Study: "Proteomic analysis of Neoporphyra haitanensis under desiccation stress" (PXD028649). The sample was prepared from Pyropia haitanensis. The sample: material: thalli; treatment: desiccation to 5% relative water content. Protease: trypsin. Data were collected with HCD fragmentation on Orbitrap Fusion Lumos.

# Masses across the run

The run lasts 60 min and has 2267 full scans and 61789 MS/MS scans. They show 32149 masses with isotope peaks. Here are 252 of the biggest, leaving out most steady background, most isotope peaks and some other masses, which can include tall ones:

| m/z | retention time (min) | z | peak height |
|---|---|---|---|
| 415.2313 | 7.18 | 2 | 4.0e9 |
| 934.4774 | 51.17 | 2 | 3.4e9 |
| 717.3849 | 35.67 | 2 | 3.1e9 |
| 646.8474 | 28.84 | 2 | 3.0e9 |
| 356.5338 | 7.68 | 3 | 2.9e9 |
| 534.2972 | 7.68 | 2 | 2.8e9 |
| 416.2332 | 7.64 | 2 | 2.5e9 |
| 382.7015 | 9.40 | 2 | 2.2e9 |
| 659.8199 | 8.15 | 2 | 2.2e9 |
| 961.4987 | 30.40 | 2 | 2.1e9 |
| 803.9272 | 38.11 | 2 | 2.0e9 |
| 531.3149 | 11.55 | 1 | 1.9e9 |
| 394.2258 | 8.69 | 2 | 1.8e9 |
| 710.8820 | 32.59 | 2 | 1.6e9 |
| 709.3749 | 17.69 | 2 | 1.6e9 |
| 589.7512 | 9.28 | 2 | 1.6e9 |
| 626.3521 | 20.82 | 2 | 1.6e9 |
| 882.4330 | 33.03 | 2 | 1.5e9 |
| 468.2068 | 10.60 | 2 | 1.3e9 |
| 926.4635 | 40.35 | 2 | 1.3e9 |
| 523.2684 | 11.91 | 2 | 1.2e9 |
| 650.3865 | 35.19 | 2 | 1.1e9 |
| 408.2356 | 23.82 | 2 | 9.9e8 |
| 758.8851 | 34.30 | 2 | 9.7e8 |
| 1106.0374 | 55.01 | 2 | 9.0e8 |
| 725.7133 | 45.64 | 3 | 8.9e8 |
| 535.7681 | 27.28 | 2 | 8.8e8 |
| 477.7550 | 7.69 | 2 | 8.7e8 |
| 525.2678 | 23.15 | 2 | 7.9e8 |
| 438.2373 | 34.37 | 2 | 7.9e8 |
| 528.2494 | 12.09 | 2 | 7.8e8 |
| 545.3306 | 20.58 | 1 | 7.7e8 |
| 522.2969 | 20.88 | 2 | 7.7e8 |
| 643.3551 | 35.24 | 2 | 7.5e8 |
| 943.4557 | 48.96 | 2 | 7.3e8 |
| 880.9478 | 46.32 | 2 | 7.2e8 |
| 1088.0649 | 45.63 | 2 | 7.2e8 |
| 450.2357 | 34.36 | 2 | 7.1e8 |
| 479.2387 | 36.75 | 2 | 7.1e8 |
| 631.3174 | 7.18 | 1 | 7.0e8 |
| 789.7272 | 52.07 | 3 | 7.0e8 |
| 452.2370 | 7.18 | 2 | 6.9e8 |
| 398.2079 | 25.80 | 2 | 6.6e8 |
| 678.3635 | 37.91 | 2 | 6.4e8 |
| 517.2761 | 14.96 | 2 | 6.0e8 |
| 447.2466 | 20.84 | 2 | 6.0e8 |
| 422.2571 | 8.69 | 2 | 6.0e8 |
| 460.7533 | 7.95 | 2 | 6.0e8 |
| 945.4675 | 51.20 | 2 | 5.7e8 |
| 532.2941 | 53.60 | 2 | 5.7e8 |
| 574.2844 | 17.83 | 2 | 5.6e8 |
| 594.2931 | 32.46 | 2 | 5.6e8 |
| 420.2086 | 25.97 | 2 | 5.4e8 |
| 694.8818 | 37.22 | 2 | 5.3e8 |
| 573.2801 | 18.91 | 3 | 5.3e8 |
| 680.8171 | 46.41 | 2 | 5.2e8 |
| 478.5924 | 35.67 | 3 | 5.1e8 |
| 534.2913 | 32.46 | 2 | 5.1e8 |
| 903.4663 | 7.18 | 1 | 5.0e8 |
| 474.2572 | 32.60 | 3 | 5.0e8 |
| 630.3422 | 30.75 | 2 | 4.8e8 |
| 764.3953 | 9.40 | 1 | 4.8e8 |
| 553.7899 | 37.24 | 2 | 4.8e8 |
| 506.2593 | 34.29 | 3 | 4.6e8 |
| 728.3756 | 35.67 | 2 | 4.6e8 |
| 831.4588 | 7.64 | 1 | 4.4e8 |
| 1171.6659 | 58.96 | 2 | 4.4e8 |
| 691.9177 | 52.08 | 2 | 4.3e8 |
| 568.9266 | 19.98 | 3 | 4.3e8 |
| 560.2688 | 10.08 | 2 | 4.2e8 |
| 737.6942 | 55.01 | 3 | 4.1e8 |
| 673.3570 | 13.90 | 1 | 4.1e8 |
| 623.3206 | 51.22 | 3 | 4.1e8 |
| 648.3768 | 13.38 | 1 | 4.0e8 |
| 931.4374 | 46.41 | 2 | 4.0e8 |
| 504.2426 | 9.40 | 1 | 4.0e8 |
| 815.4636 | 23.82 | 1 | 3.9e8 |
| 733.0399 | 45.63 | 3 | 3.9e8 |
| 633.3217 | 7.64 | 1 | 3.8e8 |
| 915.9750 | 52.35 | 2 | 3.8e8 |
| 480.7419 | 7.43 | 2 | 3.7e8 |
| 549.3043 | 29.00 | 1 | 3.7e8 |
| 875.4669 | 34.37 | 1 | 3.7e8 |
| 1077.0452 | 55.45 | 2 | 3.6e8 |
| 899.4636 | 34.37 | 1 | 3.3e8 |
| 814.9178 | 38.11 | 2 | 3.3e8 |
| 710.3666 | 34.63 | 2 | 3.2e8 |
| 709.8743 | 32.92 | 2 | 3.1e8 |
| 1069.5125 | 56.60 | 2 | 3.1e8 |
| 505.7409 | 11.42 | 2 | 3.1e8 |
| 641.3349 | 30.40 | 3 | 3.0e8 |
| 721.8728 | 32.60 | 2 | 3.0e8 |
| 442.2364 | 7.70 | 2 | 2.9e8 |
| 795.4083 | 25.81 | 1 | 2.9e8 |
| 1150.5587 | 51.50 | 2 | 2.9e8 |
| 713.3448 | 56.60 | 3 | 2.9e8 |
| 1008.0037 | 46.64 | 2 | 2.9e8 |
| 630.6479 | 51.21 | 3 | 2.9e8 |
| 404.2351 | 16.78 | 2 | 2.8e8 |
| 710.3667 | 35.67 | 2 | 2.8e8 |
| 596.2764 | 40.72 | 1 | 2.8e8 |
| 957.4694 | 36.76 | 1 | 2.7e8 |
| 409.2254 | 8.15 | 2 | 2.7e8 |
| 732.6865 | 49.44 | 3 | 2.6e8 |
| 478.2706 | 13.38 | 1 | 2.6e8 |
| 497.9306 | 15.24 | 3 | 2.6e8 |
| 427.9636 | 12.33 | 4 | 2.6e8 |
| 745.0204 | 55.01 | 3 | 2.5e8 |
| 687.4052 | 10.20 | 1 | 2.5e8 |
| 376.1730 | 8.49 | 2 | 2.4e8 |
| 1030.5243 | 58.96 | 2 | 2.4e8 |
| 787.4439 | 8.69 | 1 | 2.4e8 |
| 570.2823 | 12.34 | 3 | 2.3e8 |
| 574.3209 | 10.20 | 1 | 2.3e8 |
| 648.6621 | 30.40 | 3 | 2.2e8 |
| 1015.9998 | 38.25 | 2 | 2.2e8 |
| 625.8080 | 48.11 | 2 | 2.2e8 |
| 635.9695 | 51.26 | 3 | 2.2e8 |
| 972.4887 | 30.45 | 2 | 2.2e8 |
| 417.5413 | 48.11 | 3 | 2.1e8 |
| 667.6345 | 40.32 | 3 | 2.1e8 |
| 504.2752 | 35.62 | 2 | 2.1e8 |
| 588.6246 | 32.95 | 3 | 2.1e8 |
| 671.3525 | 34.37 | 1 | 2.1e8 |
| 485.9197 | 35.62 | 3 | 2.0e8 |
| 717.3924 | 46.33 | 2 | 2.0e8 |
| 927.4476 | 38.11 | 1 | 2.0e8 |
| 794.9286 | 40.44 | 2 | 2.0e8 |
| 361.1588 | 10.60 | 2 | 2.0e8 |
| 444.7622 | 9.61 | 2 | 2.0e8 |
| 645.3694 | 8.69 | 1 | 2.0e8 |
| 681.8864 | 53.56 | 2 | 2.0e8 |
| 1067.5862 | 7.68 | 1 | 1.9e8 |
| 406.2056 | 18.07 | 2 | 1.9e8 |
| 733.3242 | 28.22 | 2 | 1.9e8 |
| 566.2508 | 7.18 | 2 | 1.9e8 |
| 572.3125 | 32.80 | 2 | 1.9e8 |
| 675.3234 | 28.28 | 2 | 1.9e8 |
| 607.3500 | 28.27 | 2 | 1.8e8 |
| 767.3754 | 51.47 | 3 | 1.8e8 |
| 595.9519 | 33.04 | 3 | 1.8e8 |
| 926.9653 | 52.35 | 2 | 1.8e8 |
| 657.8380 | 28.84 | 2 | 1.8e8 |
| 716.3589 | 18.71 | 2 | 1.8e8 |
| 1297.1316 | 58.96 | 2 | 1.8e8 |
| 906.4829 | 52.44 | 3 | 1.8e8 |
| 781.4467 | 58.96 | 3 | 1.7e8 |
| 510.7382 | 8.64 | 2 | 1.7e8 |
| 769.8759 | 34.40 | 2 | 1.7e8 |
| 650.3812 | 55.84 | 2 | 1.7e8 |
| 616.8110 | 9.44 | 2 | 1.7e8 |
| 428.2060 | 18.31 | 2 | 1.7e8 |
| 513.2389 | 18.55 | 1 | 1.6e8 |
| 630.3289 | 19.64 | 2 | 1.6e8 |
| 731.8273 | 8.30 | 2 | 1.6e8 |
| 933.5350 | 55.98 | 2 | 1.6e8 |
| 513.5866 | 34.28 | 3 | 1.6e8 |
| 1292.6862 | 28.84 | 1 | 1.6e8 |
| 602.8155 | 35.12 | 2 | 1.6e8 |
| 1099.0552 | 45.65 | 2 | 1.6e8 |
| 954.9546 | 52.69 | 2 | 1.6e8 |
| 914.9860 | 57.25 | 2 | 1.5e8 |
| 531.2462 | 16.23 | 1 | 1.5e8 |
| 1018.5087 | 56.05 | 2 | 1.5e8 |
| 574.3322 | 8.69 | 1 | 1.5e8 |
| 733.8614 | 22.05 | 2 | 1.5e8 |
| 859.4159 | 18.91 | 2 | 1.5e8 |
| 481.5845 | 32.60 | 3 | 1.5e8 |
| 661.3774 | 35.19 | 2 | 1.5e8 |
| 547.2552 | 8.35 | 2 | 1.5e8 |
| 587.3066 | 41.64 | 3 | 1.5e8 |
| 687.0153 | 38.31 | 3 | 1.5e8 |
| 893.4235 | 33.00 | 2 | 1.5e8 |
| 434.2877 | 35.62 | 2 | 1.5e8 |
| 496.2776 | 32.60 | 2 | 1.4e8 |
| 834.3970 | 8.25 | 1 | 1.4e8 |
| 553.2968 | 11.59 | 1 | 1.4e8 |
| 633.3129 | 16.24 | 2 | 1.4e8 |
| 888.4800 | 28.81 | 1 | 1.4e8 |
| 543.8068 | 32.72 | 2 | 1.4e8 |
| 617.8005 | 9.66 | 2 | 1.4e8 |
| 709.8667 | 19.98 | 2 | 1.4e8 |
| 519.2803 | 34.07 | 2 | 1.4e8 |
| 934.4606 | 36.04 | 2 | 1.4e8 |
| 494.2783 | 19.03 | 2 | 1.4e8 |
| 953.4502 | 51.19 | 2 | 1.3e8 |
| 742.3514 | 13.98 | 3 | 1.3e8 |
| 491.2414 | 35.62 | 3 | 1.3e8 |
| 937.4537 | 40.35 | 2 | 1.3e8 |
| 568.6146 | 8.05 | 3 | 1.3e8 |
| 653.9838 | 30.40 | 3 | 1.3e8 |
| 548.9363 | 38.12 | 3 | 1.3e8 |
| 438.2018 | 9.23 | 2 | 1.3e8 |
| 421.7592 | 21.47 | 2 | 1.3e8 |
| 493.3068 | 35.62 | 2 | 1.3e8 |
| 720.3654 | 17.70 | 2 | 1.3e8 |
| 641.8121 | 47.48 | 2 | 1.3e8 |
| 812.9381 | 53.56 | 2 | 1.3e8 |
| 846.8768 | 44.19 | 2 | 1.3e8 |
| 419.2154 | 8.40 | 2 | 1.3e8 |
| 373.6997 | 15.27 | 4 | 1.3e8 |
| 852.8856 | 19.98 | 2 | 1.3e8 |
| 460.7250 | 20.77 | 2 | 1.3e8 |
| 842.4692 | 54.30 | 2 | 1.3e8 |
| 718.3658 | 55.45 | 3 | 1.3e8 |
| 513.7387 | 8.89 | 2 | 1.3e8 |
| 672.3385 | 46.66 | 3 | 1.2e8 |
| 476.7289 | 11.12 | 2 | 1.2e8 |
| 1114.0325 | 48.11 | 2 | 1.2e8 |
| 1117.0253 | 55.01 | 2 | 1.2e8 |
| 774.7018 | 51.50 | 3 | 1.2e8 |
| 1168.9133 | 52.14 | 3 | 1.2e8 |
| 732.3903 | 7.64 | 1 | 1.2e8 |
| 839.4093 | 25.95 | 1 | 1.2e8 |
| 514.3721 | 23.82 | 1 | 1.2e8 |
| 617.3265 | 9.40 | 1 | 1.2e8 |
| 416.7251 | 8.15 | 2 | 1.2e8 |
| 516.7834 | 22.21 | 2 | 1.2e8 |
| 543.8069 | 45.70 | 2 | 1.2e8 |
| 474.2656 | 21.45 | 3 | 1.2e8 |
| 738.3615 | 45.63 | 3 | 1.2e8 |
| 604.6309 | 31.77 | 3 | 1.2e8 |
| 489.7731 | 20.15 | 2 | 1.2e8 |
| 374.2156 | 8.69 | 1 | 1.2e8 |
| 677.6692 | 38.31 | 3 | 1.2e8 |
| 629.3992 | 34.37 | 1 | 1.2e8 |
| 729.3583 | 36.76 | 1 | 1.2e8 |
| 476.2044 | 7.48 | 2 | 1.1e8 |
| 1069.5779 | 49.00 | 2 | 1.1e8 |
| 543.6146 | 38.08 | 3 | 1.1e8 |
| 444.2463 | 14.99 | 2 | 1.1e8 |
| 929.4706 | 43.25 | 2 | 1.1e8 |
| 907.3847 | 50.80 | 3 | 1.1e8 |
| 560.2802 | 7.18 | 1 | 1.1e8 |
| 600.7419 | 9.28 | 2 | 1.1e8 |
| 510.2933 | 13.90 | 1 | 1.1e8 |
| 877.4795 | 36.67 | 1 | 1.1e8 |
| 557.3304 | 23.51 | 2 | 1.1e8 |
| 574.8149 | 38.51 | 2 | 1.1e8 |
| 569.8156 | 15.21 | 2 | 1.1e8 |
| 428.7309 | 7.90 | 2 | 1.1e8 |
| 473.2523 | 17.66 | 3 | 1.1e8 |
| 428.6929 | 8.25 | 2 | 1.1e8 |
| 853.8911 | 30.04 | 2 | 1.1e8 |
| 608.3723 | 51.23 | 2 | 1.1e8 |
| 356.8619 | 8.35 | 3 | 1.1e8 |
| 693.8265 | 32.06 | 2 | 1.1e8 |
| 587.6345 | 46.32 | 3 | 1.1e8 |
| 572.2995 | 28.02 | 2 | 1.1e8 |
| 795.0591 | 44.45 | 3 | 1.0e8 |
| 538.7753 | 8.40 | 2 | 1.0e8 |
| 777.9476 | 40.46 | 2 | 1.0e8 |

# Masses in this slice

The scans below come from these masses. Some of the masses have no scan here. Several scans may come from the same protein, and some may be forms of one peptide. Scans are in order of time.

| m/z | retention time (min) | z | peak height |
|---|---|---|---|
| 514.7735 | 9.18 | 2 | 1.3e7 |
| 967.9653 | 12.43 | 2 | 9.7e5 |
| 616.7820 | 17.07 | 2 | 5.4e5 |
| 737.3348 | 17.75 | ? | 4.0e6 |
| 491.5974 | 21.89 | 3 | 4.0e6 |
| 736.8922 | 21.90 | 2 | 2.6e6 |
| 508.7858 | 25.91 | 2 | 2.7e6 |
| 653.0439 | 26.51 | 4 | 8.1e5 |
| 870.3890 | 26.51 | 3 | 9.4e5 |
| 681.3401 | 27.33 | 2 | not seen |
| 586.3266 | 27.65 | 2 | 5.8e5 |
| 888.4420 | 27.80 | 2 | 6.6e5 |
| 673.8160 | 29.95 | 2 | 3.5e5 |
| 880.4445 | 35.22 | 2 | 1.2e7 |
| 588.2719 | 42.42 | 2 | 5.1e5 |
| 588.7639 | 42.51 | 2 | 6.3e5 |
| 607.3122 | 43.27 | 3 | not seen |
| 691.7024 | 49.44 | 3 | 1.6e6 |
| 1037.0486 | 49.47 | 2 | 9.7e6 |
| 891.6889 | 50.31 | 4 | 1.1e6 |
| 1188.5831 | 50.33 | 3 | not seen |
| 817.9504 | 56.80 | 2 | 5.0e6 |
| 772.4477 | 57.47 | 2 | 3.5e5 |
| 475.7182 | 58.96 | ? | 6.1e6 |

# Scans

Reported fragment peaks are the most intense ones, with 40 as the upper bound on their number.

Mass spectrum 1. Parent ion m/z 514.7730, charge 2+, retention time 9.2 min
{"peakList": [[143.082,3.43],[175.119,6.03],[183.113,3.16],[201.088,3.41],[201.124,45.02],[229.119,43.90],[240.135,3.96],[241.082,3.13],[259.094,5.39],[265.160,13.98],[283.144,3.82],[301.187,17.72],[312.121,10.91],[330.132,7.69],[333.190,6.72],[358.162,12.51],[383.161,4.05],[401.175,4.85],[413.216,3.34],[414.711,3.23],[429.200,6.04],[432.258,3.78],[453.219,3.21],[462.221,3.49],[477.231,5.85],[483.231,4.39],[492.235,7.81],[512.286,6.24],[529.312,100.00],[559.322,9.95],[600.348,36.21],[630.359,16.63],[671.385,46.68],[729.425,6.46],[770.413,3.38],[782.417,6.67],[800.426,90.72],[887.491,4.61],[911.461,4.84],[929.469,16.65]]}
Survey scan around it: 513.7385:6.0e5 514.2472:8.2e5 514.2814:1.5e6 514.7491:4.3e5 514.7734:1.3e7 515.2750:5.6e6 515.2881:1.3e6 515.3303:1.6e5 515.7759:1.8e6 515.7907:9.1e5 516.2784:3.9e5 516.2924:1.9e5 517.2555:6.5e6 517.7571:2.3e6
Fragment assignments:
175.119  y1 +R
333.190  y3 +AS
432.258  y4 +V
529.312  y5 +P
265.160  y5^2+
600.348  y6 +A
671.385  y7 +A
800.426  y8 +E
929.469  y9 +E
229.119  b2 +VE
358.162  b3 +E
429.200  b4 +A
512.286  y5-17
782.417  y8-18
911.461  y9-18
201.124  a2
143.082  int AA
201.088  int EA
240.135  int AAP
241.082  int EE-18
259.094  int EE
312.121  int EEA-18
330.132  int EEA
Peptide: VEEAAPVASR
Match confidence: 99%
Close rivals: -

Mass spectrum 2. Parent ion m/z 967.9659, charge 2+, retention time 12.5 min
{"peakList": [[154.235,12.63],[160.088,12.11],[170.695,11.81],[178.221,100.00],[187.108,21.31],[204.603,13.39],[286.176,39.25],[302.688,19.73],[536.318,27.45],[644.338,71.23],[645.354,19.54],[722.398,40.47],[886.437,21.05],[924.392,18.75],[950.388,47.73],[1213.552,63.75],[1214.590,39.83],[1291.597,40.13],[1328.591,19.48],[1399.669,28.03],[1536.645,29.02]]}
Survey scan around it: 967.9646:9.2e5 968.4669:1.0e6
Fragment assignments:
644.338  y7
886.437  y10 +GGQ
1213.552  y13 +PDD
1328.591  y14 +D
1536.645  y16 +HA
187.108  b2 +SV
286.176  b3 +V
536.318  b5 +IH
1291.597  b13
Peptide: SVVIHADPDDGGQPTGNAGK
Match confidence: 90%
Close rivals: -

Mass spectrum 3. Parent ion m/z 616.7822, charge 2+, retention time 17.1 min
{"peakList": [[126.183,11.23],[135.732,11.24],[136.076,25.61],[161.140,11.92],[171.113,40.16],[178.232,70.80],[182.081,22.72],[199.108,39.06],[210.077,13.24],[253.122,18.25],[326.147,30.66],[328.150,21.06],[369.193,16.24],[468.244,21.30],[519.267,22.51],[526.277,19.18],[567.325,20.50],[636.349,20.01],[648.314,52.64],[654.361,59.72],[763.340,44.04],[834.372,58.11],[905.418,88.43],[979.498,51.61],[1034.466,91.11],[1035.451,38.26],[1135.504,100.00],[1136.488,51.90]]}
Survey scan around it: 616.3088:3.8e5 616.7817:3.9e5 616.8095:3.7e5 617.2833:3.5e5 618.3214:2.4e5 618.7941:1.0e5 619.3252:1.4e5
Fragment assignments:
519.267  y4
648.314  y5 +E
763.340  y6 +D
834.372  y7 +A
905.418  y8 +A
1034.466  y9 +E
1135.504  y10 +T
199.108  b2 +PT
328.150  b3 +E
171.113  a2
Peptide: PTEAADEWTGR
Match confidence: 99%
Close rivals: -

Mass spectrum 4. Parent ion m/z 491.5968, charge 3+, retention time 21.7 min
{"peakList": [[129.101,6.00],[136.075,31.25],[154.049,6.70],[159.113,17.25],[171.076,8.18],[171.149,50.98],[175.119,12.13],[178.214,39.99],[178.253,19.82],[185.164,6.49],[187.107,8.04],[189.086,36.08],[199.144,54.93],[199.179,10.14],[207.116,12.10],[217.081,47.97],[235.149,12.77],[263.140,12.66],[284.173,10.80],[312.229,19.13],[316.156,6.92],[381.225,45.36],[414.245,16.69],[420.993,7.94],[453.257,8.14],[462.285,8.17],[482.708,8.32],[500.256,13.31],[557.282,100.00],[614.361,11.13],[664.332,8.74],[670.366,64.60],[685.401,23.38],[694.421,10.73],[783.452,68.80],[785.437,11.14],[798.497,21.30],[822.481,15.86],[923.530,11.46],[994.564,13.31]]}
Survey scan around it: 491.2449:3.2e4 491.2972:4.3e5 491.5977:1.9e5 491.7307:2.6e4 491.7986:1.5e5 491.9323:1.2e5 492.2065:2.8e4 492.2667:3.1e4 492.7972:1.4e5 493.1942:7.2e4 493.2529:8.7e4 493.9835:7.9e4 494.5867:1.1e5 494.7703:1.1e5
Fragment assignments:
284.173  y2 +HK
381.225  y3 +P
694.421  y6 +TVL
822.481  y8 +GA
923.530  y9 +T
994.564  y10 +A
217.081  b2 +SE
316.156  b3 +V
129.101  y1-18
453.257  y9-18^2+
189.086  a2
136.075  imm(Y)
Peptide: SEVYATGATVLPHK
Match confidence: 99%
Close rivals: -

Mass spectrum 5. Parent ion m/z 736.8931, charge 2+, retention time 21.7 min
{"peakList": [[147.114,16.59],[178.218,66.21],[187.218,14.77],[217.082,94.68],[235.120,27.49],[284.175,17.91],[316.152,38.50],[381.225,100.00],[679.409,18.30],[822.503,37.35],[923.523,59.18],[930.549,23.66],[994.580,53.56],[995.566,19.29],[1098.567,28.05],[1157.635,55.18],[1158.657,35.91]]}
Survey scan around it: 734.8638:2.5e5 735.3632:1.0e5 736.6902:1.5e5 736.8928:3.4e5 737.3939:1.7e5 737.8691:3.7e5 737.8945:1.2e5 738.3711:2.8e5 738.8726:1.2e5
The same neutral mass as scan 4, at another charge and at about the same time. Recurring here: that scan's b2, b3, y2, y3, y9 and y10.
Fragment assignments:
147.114  y1 +K
284.175  y2 +H
381.225  y3 +P
923.523  y9
994.580  y10 +A
1157.635  y11 +Y
217.082  b2 +SE
316.152  b3 +V
235.120  int PH
Peptide: SEVYATGATVLPHK
Match confidence: 99%
Close rivals: -

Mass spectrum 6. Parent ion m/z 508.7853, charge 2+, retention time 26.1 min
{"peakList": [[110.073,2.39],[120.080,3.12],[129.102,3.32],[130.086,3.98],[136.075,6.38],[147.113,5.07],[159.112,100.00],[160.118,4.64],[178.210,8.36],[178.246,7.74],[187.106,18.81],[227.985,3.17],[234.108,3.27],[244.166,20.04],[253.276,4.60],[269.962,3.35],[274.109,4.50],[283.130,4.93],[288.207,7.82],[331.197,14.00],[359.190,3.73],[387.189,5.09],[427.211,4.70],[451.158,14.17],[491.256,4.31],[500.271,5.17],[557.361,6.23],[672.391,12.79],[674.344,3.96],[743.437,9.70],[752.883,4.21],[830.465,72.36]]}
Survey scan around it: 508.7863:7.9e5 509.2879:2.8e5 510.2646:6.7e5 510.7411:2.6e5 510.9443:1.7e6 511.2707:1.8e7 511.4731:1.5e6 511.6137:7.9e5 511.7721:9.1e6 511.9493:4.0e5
Fragment assignments:
147.113  y1 +K
244.166  y2 +P
331.197  y3 +S
557.361  y5 +IL
672.391  y6 +D
743.437  y7 +A
830.465  y8 +S
187.106  b2 +SV
129.102  y1-18
130.086  y1-17
159.112  a2
500.271  prec-17^2+
387.189  int SADI
160.118  a2 M+1
Peptide: SVSADILSPK
Match confidence: 99%
Close rivals: -

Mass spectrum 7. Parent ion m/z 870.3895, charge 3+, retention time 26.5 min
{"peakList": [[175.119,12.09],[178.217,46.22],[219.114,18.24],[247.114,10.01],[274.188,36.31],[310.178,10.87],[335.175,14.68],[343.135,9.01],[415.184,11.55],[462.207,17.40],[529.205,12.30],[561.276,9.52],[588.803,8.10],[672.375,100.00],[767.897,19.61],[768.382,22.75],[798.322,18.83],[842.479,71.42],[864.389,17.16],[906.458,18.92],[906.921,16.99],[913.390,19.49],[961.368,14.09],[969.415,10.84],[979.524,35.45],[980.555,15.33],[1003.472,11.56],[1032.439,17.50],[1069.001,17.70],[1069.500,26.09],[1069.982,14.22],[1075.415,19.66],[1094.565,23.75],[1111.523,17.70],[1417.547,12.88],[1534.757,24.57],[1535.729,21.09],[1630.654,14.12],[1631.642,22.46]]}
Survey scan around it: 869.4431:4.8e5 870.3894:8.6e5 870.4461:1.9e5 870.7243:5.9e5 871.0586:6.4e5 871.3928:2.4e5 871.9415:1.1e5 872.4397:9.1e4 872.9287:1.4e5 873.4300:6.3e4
Fragment assignments:
175.119  y1 +R
274.188  y2 +V
672.375  y6
842.479  y8 +GL
979.524  y9 +H
1094.565  y10 +D
1534.757  y14
1003.472  y18^2+
961.368  b10
1075.415  b11 +N
1630.654  b16
969.415  b19^2+ +HGL
588.803  y11-17^2+
529.205  b11-18^2+
864.389  prec-18^3+
Peptide: DDGTSAGGHYNPEDVDHGLPTAEVR
Match confidence: 90%
Close rivals: -

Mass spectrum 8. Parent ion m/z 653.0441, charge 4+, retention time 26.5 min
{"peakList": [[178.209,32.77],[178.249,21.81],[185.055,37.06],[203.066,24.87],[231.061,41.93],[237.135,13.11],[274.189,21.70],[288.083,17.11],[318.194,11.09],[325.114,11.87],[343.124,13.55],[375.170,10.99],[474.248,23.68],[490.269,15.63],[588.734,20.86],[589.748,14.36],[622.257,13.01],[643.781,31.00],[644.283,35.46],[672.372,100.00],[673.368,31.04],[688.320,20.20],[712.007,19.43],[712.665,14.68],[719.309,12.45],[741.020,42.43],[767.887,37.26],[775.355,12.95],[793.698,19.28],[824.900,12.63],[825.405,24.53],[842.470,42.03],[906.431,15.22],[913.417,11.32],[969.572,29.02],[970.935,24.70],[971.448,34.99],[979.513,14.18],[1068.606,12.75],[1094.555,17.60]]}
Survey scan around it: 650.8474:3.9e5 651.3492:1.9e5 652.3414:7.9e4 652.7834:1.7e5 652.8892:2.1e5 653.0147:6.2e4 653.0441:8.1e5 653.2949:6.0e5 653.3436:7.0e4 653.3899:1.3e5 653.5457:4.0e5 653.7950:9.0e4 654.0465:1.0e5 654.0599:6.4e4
Same neutral mass as scan 7, in a different charge state and at about the same time. Shared peaks include that scan's y2, y6, y8, y9 and y10.
Fragment assignments:
274.189  y2 +VR
672.372  y6
842.470  y8 +GL
979.513  y9 +H
490.269  y9^2+
1094.555  y10 +D
767.887  y14^2+
824.900  y15^2+ +N
906.431  y16^2+ +Y
688.320  y19^3+ +GGH
712.007  y20^3+ +A
741.020  y21^3+ +S
793.698  y23^3+ +GT
231.061  b2 +DD
288.083  b3 +G
203.066  a2
825.405  y15^2+ M+1
Peptide: DDGTSAGGHYNPEDVDHGLPTAEVR
Match confidence: 99%
Close rivals: -

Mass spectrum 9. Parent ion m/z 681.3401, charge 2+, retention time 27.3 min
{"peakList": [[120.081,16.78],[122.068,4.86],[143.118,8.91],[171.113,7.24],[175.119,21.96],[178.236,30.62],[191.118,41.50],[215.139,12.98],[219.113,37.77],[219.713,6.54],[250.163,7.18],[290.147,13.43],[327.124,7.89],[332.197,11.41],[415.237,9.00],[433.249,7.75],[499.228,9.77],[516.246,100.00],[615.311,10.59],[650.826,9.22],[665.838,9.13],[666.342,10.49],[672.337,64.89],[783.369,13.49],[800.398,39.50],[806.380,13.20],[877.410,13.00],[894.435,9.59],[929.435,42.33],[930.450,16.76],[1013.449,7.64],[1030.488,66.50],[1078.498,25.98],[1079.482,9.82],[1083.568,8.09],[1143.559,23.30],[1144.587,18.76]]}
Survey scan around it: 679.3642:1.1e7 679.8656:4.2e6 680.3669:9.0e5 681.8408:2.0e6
Fragment assignments:
175.119  y1 +R
290.147  y2 +D
516.246  y4 +PE
615.311  y5 +V
672.337  y6 +G
800.398  y7 +Q
929.435  y8 +E
1030.488  y9 +T
1143.559  y10 +L
219.113  b2 +AF
332.197  b3 +L
433.249  b4 +T
783.369  y7-17
1013.449  y9-17
415.237  b4-18
191.118  a2
215.139  int LT
120.081  imm(F)
Peptide: AFLTEQGVPEDR
Match confidence: 99%
Close rivals: -

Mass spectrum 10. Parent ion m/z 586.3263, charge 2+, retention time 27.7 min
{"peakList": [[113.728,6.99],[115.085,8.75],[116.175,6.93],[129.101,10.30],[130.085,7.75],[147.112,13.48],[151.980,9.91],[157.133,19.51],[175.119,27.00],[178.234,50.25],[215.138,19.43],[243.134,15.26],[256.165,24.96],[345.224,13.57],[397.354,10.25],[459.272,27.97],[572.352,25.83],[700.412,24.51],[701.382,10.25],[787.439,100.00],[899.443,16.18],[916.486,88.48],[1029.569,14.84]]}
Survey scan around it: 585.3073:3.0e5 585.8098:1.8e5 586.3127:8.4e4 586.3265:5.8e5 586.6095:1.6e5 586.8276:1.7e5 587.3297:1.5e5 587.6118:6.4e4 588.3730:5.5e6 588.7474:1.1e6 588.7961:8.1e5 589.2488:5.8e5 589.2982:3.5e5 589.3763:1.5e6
Fragment assignments:
175.119  y1 +R
345.224  y3 +GL
459.272  y4 +N
572.352  y5 +L
700.412  y6 +Q
787.439  y7 +S
916.486  y8 +E
1029.569  y9 +I
256.165  b3 +AAI
115.085  a2
215.138  int IE-28
243.134  int IE
Peptide: AAIESQLNGLR
Match confidence: 99%
Close rivals: -

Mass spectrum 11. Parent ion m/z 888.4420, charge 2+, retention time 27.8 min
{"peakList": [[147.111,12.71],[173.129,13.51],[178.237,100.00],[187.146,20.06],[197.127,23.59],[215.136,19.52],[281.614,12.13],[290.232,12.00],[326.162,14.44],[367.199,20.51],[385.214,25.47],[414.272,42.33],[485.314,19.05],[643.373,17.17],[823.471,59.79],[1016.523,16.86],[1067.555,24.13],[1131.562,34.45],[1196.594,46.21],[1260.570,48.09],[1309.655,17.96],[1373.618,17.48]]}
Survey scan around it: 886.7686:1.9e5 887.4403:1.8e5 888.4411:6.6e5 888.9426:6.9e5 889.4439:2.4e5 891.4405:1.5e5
Fragment assignments:
147.111  y1 +K
414.272  y4 +GPL
485.314  y5 +A
643.373  y7 +GT
1016.523  y10 +EPM[Oxidation]
1260.570  y12 +ED
215.136  b2 +IT
1309.655  y13-64
197.127  b2-18
385.214  b4-18
187.146  a2
Peptide: ITTSLEDEPM[Oxidation]GTAGPLK
Match confidence: 90%
Close rivals: -

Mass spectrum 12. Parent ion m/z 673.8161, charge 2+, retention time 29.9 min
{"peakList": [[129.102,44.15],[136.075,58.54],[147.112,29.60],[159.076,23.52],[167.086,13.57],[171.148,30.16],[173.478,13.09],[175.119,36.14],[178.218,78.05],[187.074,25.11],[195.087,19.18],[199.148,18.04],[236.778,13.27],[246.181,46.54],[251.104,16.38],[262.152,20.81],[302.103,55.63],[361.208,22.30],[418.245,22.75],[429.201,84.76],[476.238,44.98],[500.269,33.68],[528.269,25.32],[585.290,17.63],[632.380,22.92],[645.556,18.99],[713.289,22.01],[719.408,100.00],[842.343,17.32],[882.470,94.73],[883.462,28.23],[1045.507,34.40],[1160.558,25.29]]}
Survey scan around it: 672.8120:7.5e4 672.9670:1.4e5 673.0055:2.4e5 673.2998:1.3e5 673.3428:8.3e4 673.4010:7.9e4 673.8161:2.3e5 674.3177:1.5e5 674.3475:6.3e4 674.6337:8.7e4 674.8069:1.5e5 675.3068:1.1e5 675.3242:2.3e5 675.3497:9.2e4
Fragment assignments:
175.119  y1 +R
262.152  y2 +S
418.245  y4 +GV
632.380  y6 +TL
719.408  y7 +S
882.470  y8 +Y
1160.558  y10 +DY
187.074  b2 +DA
302.103  b3 +D
159.076  a2
251.104  int YS
136.075  imm(Y)
Peptide: DADYYSTLGVSR
Match confidence: 99%
Close rivals: -

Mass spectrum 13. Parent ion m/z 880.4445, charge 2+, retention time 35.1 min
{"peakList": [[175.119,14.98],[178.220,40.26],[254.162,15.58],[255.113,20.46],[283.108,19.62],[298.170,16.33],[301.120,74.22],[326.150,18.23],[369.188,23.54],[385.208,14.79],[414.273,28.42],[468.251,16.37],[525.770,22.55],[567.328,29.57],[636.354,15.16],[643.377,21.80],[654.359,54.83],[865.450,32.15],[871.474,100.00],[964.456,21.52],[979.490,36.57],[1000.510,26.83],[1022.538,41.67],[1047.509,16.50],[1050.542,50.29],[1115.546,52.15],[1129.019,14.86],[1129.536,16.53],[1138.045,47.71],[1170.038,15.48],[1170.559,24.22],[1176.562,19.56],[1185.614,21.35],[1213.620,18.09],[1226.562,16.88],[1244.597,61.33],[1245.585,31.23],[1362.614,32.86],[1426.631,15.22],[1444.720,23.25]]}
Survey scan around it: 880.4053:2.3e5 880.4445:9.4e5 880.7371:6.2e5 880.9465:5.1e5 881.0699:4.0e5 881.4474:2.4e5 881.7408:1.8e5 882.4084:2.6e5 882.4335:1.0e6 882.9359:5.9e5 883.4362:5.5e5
Relative to scan 11, the neutral mass is about 16.00 Da lighter. Shared peaks include that scan's y4 and y7. Moved by the same mass: that scan's y10 to 1000.510, y12 to 1244.597.
Fragment assignments:
414.273  y4
643.377  y7 +GTA
871.474  y9 +PM
1000.510  y10 +E
1115.546  y11 +D
1244.597  y12 +E
1444.720  y14 +SL
1226.562  y12-18
385.208  b4-18
Peptide: ITTSLEDEPMGTAGPLK
Match confidence: 90%
Close rivals: -

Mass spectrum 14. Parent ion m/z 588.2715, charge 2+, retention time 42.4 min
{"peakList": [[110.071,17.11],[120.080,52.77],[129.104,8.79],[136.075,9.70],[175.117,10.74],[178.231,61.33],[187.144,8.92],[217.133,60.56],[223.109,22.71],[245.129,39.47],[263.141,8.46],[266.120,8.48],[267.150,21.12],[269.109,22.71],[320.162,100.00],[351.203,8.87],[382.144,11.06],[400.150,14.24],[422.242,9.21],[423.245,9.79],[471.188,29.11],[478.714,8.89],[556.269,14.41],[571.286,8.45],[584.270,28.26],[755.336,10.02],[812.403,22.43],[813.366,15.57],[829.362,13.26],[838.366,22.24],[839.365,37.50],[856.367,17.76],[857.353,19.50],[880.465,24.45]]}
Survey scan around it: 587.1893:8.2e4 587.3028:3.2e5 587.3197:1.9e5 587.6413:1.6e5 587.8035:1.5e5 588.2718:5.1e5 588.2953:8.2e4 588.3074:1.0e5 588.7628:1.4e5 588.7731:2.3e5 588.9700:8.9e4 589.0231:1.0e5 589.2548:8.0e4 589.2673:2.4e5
Fragment assignments:
223.109  y2 +FG
320.162  y3 +P
269.109  b2 +HM
400.150  b3 +M
471.188  b4 +A
584.270  b5 +L
755.336  b7 +NG
382.144  b3-18
838.366  b8-18
839.365  b8-17
217.133  int PF-28
245.129  int PF
110.071  imm(H)
120.080  imm(F)
Peptide: HMMALNGTPFG
Match confidence: 99%
Close rivals: -

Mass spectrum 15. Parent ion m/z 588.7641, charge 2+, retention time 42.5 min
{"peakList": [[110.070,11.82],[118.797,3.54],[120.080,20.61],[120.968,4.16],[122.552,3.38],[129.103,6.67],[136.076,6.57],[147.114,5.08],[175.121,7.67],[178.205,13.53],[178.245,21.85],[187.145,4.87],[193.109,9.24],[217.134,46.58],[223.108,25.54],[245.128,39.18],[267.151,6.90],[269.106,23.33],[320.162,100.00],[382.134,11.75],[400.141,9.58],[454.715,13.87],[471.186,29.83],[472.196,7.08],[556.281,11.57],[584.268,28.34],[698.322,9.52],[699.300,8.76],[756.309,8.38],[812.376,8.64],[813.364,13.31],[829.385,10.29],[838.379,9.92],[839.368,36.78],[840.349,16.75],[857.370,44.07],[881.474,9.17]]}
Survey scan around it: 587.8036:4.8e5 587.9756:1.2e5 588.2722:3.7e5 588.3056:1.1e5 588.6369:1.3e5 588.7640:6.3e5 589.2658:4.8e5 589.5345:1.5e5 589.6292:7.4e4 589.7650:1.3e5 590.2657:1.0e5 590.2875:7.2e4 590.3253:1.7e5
Compared with scan 14, the neutral mass is about 0.99 Da heavier. Recurring here: that scan's b2, b3, b4, b5, y2 and y3. Shifted by that mass: that scan's b7 to 756.309.
Fragment assignments:
223.108  y2 +FG
320.162  y3 +P
269.106  b2 +HM
400.141  b3 +M
471.186  b4 +A
584.268  b5 +L
699.300  b6 +N[Deamidated]
756.309  b7 +G
857.370  b8 +T
382.134  b3-18
839.368  b8-18
840.349  b8-17
217.134  int PF-28
245.128  int PF
110.070  imm(H)
120.080  imm(F)
Peptide: HMMALN[Deamidated]GTPFG
Match confidence: 98%
Close rivals: -

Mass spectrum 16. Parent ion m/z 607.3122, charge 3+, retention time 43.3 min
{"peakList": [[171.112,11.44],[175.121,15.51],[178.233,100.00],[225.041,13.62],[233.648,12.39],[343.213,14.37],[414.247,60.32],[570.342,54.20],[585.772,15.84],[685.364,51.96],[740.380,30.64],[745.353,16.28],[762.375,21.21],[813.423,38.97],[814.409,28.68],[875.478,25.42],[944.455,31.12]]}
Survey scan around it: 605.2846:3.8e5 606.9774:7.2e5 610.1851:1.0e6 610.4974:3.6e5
Fragment assignments:
175.121  y1 +R
343.213  y3 +AP
414.247  y4 +A
570.342  y6 +GV
685.364  y7 +D
813.423  y8 +Q
944.455  y9 +M
762.375  b7
875.478  b8 +L
740.380  y14-18^2+
745.353  b7-17
171.112  int VA
Peptide: TGYIQQALMQDGVAAPR via the M+1 peak
Match confidence: 99%
Close rivals: -

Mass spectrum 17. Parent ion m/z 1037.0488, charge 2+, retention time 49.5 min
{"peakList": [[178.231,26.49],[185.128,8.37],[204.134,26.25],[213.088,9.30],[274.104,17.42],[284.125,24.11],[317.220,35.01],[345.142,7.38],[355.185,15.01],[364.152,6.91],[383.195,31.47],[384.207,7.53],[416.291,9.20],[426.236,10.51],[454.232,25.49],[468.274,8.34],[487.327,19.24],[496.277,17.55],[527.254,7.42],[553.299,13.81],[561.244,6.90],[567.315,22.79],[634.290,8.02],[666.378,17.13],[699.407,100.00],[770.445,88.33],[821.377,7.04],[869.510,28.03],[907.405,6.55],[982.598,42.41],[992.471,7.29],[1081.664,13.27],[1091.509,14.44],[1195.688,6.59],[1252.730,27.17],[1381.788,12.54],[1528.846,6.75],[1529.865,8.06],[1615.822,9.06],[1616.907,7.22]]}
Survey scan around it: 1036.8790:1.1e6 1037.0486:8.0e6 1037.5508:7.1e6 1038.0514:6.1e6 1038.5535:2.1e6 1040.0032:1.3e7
Fragment assignments:
204.134  y2 +GK
317.220  y3 +I
416.291  y4 +V
487.327  y5 +A
699.407  y7 +PD
770.445  y8 +A
869.510  y9 +V
982.598  y10 +L
1081.664  y11 +V
1252.730  y13 +GN
1381.788  y14 +E
1528.846  y15 +F
185.128  b2 +LA
821.377  b8
1091.509  b11 +GNV
527.254  b6-18
213.088  int PD
274.104  int SGE
284.125  int APD
345.142  int ASGE
364.152  int ESF
383.195  int VAPD
496.277  int PDAVI
553.299  int PDAVIG
Peptide: LASGESFEGNVLVAPDAVIGK
Match confidence: 99%
Close rivals: -

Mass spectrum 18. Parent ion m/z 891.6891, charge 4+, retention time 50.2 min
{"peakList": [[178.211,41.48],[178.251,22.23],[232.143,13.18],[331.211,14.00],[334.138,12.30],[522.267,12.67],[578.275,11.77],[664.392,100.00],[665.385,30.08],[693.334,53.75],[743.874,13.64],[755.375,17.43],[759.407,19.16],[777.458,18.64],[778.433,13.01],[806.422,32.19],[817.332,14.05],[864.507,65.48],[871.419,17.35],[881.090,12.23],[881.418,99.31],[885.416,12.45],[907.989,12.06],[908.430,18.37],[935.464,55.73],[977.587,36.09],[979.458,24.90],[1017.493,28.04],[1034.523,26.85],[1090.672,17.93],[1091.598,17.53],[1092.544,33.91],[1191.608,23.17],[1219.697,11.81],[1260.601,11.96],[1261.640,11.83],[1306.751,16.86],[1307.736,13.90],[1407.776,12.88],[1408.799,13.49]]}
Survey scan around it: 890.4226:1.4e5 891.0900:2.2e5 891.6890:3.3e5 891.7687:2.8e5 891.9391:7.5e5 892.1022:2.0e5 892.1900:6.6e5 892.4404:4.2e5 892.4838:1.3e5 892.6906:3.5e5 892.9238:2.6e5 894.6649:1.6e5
Fragment assignments:
232.143  y2 +GR
331.211  y3 +V
664.392  y6 +PHV
777.458  y7 +L
864.507  y8 +S
977.587  y9 +I
1090.672  y10 +L
1219.697  y11 +E
1306.751  y12 +S
1407.776  y13 +T
522.267  b5
693.334  b7 +GN
806.422  b8 +I
935.464  b9 +E
1034.523  b10 +V
1017.493  b10-17
Peptide: HVGDLGNIEVGDDQTAEYDQTSELISLPHVVGR
Match confidence: 90%
Close rivals: -

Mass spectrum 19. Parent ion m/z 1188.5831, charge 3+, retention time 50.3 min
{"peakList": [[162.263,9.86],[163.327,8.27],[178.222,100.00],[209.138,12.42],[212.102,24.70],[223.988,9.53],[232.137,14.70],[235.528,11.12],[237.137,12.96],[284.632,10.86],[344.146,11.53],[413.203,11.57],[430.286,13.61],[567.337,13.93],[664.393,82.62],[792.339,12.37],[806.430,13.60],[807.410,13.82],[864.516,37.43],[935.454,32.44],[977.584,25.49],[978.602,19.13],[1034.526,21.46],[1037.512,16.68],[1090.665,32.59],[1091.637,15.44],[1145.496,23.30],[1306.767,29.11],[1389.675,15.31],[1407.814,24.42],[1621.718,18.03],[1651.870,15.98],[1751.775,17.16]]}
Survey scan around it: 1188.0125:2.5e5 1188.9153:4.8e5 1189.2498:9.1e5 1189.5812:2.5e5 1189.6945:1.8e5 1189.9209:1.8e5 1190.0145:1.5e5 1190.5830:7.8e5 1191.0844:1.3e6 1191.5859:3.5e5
Same neutral mass as scan 18, in a different charge state and at about the same time. Recurring here: that scan's b9, b10, y2, y6, y8, y9, y10 and y12.
Fragment assignments:
232.137  y2 +GR
430.286  y4 +VV
567.337  y5 +H
664.393  y6 +P
864.516  y8 +SL
977.584  y9 +I
1090.665  y10 +L
1306.767  y12 +SE
1407.814  y13 +T
237.137  b2 +HV
806.430  b8
935.454  b9 +E
1034.526  b10 +V
1621.718  b16
209.138  a2
Peptide: HVGDLGNIEVGDDQTAEYDQTSELISLPHVVGR
Match confidence: 90%
Close rivals: -

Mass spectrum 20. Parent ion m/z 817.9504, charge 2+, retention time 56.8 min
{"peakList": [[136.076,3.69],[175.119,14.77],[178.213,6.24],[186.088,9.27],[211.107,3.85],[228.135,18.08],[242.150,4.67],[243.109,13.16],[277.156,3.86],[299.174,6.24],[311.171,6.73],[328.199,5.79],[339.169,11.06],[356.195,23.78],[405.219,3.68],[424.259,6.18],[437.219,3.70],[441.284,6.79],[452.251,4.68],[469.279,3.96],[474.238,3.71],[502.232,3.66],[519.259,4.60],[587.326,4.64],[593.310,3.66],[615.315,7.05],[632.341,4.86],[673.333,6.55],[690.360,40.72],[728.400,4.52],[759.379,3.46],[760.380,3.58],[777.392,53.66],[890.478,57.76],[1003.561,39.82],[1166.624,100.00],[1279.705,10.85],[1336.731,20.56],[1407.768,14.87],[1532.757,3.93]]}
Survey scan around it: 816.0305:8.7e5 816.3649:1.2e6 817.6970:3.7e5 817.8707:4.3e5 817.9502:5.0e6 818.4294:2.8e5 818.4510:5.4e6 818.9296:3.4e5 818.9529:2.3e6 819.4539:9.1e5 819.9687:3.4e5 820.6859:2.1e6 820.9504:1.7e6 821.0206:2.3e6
Fragment assignments:
175.119  y1 +R
437.219  y3 +FD
593.310  y5 +GV
690.360  y6 +P
777.392  y7 +S
890.478  y8 +L
1003.561  y9 +L
1166.624  y10 +Y
1279.705  y11 +I
1336.731  y12 +G
1407.768  y13 +A
228.135  b2 +IN
299.174  b3 +A
356.195  b4 +G
469.279  b5 +I
632.341  b6 +Y
519.259  y4-17
673.333  y6-17
759.379  y7-18
211.107  b2-17
339.169  b4-17
452.251  b5-17
615.315  b6-17
728.400  b7-17
328.199  a4
441.284  a5
186.088  int NA
242.150  int AGI
243.109  int NAG
277.156  int IY
136.076  imm(Y)
Peptide: INAGIYLLSPGVFDR
Match confidence: 98%
Close rivals: -

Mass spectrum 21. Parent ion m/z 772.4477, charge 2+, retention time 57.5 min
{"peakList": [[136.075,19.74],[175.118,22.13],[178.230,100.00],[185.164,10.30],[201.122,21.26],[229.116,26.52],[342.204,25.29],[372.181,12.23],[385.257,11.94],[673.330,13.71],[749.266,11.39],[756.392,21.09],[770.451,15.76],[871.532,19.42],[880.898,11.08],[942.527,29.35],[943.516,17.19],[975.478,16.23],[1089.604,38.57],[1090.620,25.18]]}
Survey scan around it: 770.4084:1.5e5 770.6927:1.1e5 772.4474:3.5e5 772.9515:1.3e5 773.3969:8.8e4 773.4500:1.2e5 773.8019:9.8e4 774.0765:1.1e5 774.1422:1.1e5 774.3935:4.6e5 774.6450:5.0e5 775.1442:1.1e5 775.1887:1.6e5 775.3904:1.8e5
Fragment assignments:
175.118  y1 +R
385.257  y3 +PI
770.451  y8
942.527  y10 +AT
1089.604  y11 +F
229.116  b2 +DI
342.204  b3 +L
201.122  a2
Peptide: DILLFATGSGIAPIR
Match confidence: 99%
Close rivals: -

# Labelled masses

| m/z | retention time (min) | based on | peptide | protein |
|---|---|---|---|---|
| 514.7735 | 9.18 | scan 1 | VEEAAPVASR | Uncharacterized protein (A0ACC3BUS2) |
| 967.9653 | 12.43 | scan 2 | SVVIHADPDDGGQPTGNAGK | Cu-Zn superoxide dismutase (K7WG90) |
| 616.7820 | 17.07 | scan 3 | PTEAADEWTGR | Uncharacterized protein (A0ACC3C3Y6) |
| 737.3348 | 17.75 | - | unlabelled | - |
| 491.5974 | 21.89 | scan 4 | SEVYATGATVLPHK | Uncharacterized protein (A0ACC3C486) |
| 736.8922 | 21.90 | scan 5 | SEVYATGATVLPHK | Uncharacterized protein (A0ACC3C486) |
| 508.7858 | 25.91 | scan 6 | SVSADILSPK | Uncharacterized protein (A0ACC3C486) |
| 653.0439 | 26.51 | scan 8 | DDGTSAGGHYNPEDVDHGLPTAEVR | Cu-Zn superoxide dismutase (K7WG90) |
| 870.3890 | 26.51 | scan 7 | DDGTSAGGHYNPEDVDHGLPTAEVR | Cu-Zn superoxide dismutase (K7WG90) |
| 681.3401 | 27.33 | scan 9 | AFLTEQGVPEDR | Uncharacterized protein (A0ACC3C3Y6) |
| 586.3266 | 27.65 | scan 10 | AAIESQLNGLR | Uncharacterized protein (A0ACC3C3Y6) |
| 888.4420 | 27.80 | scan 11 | ITTSLEDEPM[Oxidation]GTAGPLK | Uncharacterized protein (A0ACC3C486) |
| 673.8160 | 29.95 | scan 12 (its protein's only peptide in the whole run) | DADYYSTLGVSR | Uncharacterized protein (A0ACC3BQ39) (rests on one peptide) |
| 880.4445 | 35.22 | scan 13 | ITTSLEDEPMGTAGPLK | Uncharacterized protein (A0ACC3C486) |
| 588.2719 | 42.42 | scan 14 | HMMALNGTPFG | Uncharacterized protein (A0ACC3BUS2) |
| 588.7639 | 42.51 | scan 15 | HMMALN[Deamidated]GTPFG | Uncharacterized protein (A0ACC3BUS2) |
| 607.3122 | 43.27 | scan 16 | TGYIQQALMQDGVAAPR via the M+1 peak | Uncharacterized protein (A0ACC3C3Y6) |
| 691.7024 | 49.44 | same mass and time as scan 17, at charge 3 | LASGESFEGNVLVAPDAVIGK | Uncharacterized protein (A0ACC3C486) |
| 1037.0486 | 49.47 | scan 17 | LASGESFEGNVLVAPDAVIGK | Uncharacterized protein (A0ACC3C486) |
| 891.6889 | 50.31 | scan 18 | HVGDLGNIEVGDDQTAEYDQTSELISLPHVVGR | Cu-Zn superoxide dismutase (K7WG90) |
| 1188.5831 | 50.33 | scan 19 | HVGDLGNIEVGDDQTAEYDQTSELISLPHVVGR | Cu-Zn superoxide dismutase (K7WG90) |
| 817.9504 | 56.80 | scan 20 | INAGIYLLSPGVFDR | Uncharacterized protein (A0ACC3C486) |
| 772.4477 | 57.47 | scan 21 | DILLFATGSGIAPIR | Uncharacterized protein (A0ACC3C3Y6) |
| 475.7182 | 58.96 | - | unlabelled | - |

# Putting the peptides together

- Scans 1, 14 and 15: 2 peptides of Uncharacterized protein (I4F81_004043, A0ACC3BUS2, Pyropia yezoensis). These scans cover residues 68-77 and 104-114 of its 114 residues.
- Scans 2, 7, 8, 18 and 19: 3 peptides of Cu-Zn superoxide dismutase (K7WG90, Pyropia haitanensis). These scans cover residues 43-120 of its 134 residues.
- Scans 3, 9, 10, 16 and 21: 5 peptides of Uncharacterized protein (I4F81_007068, A0ACC3C3Y6, Pyropia yezoensis). These scans cover residues 335-360, 402-429 and 447-458 of its 463 residues.
- Scans 4, 5, 6, 11, 13, 17 and 20: 5 peptides of Uncharacterized protein (I4F81_007664, A0ACC3C486, Pyropia yezoensis). These scans cover residues 75-91, 169-183, 242-262 and 332-355 of its 358 residues.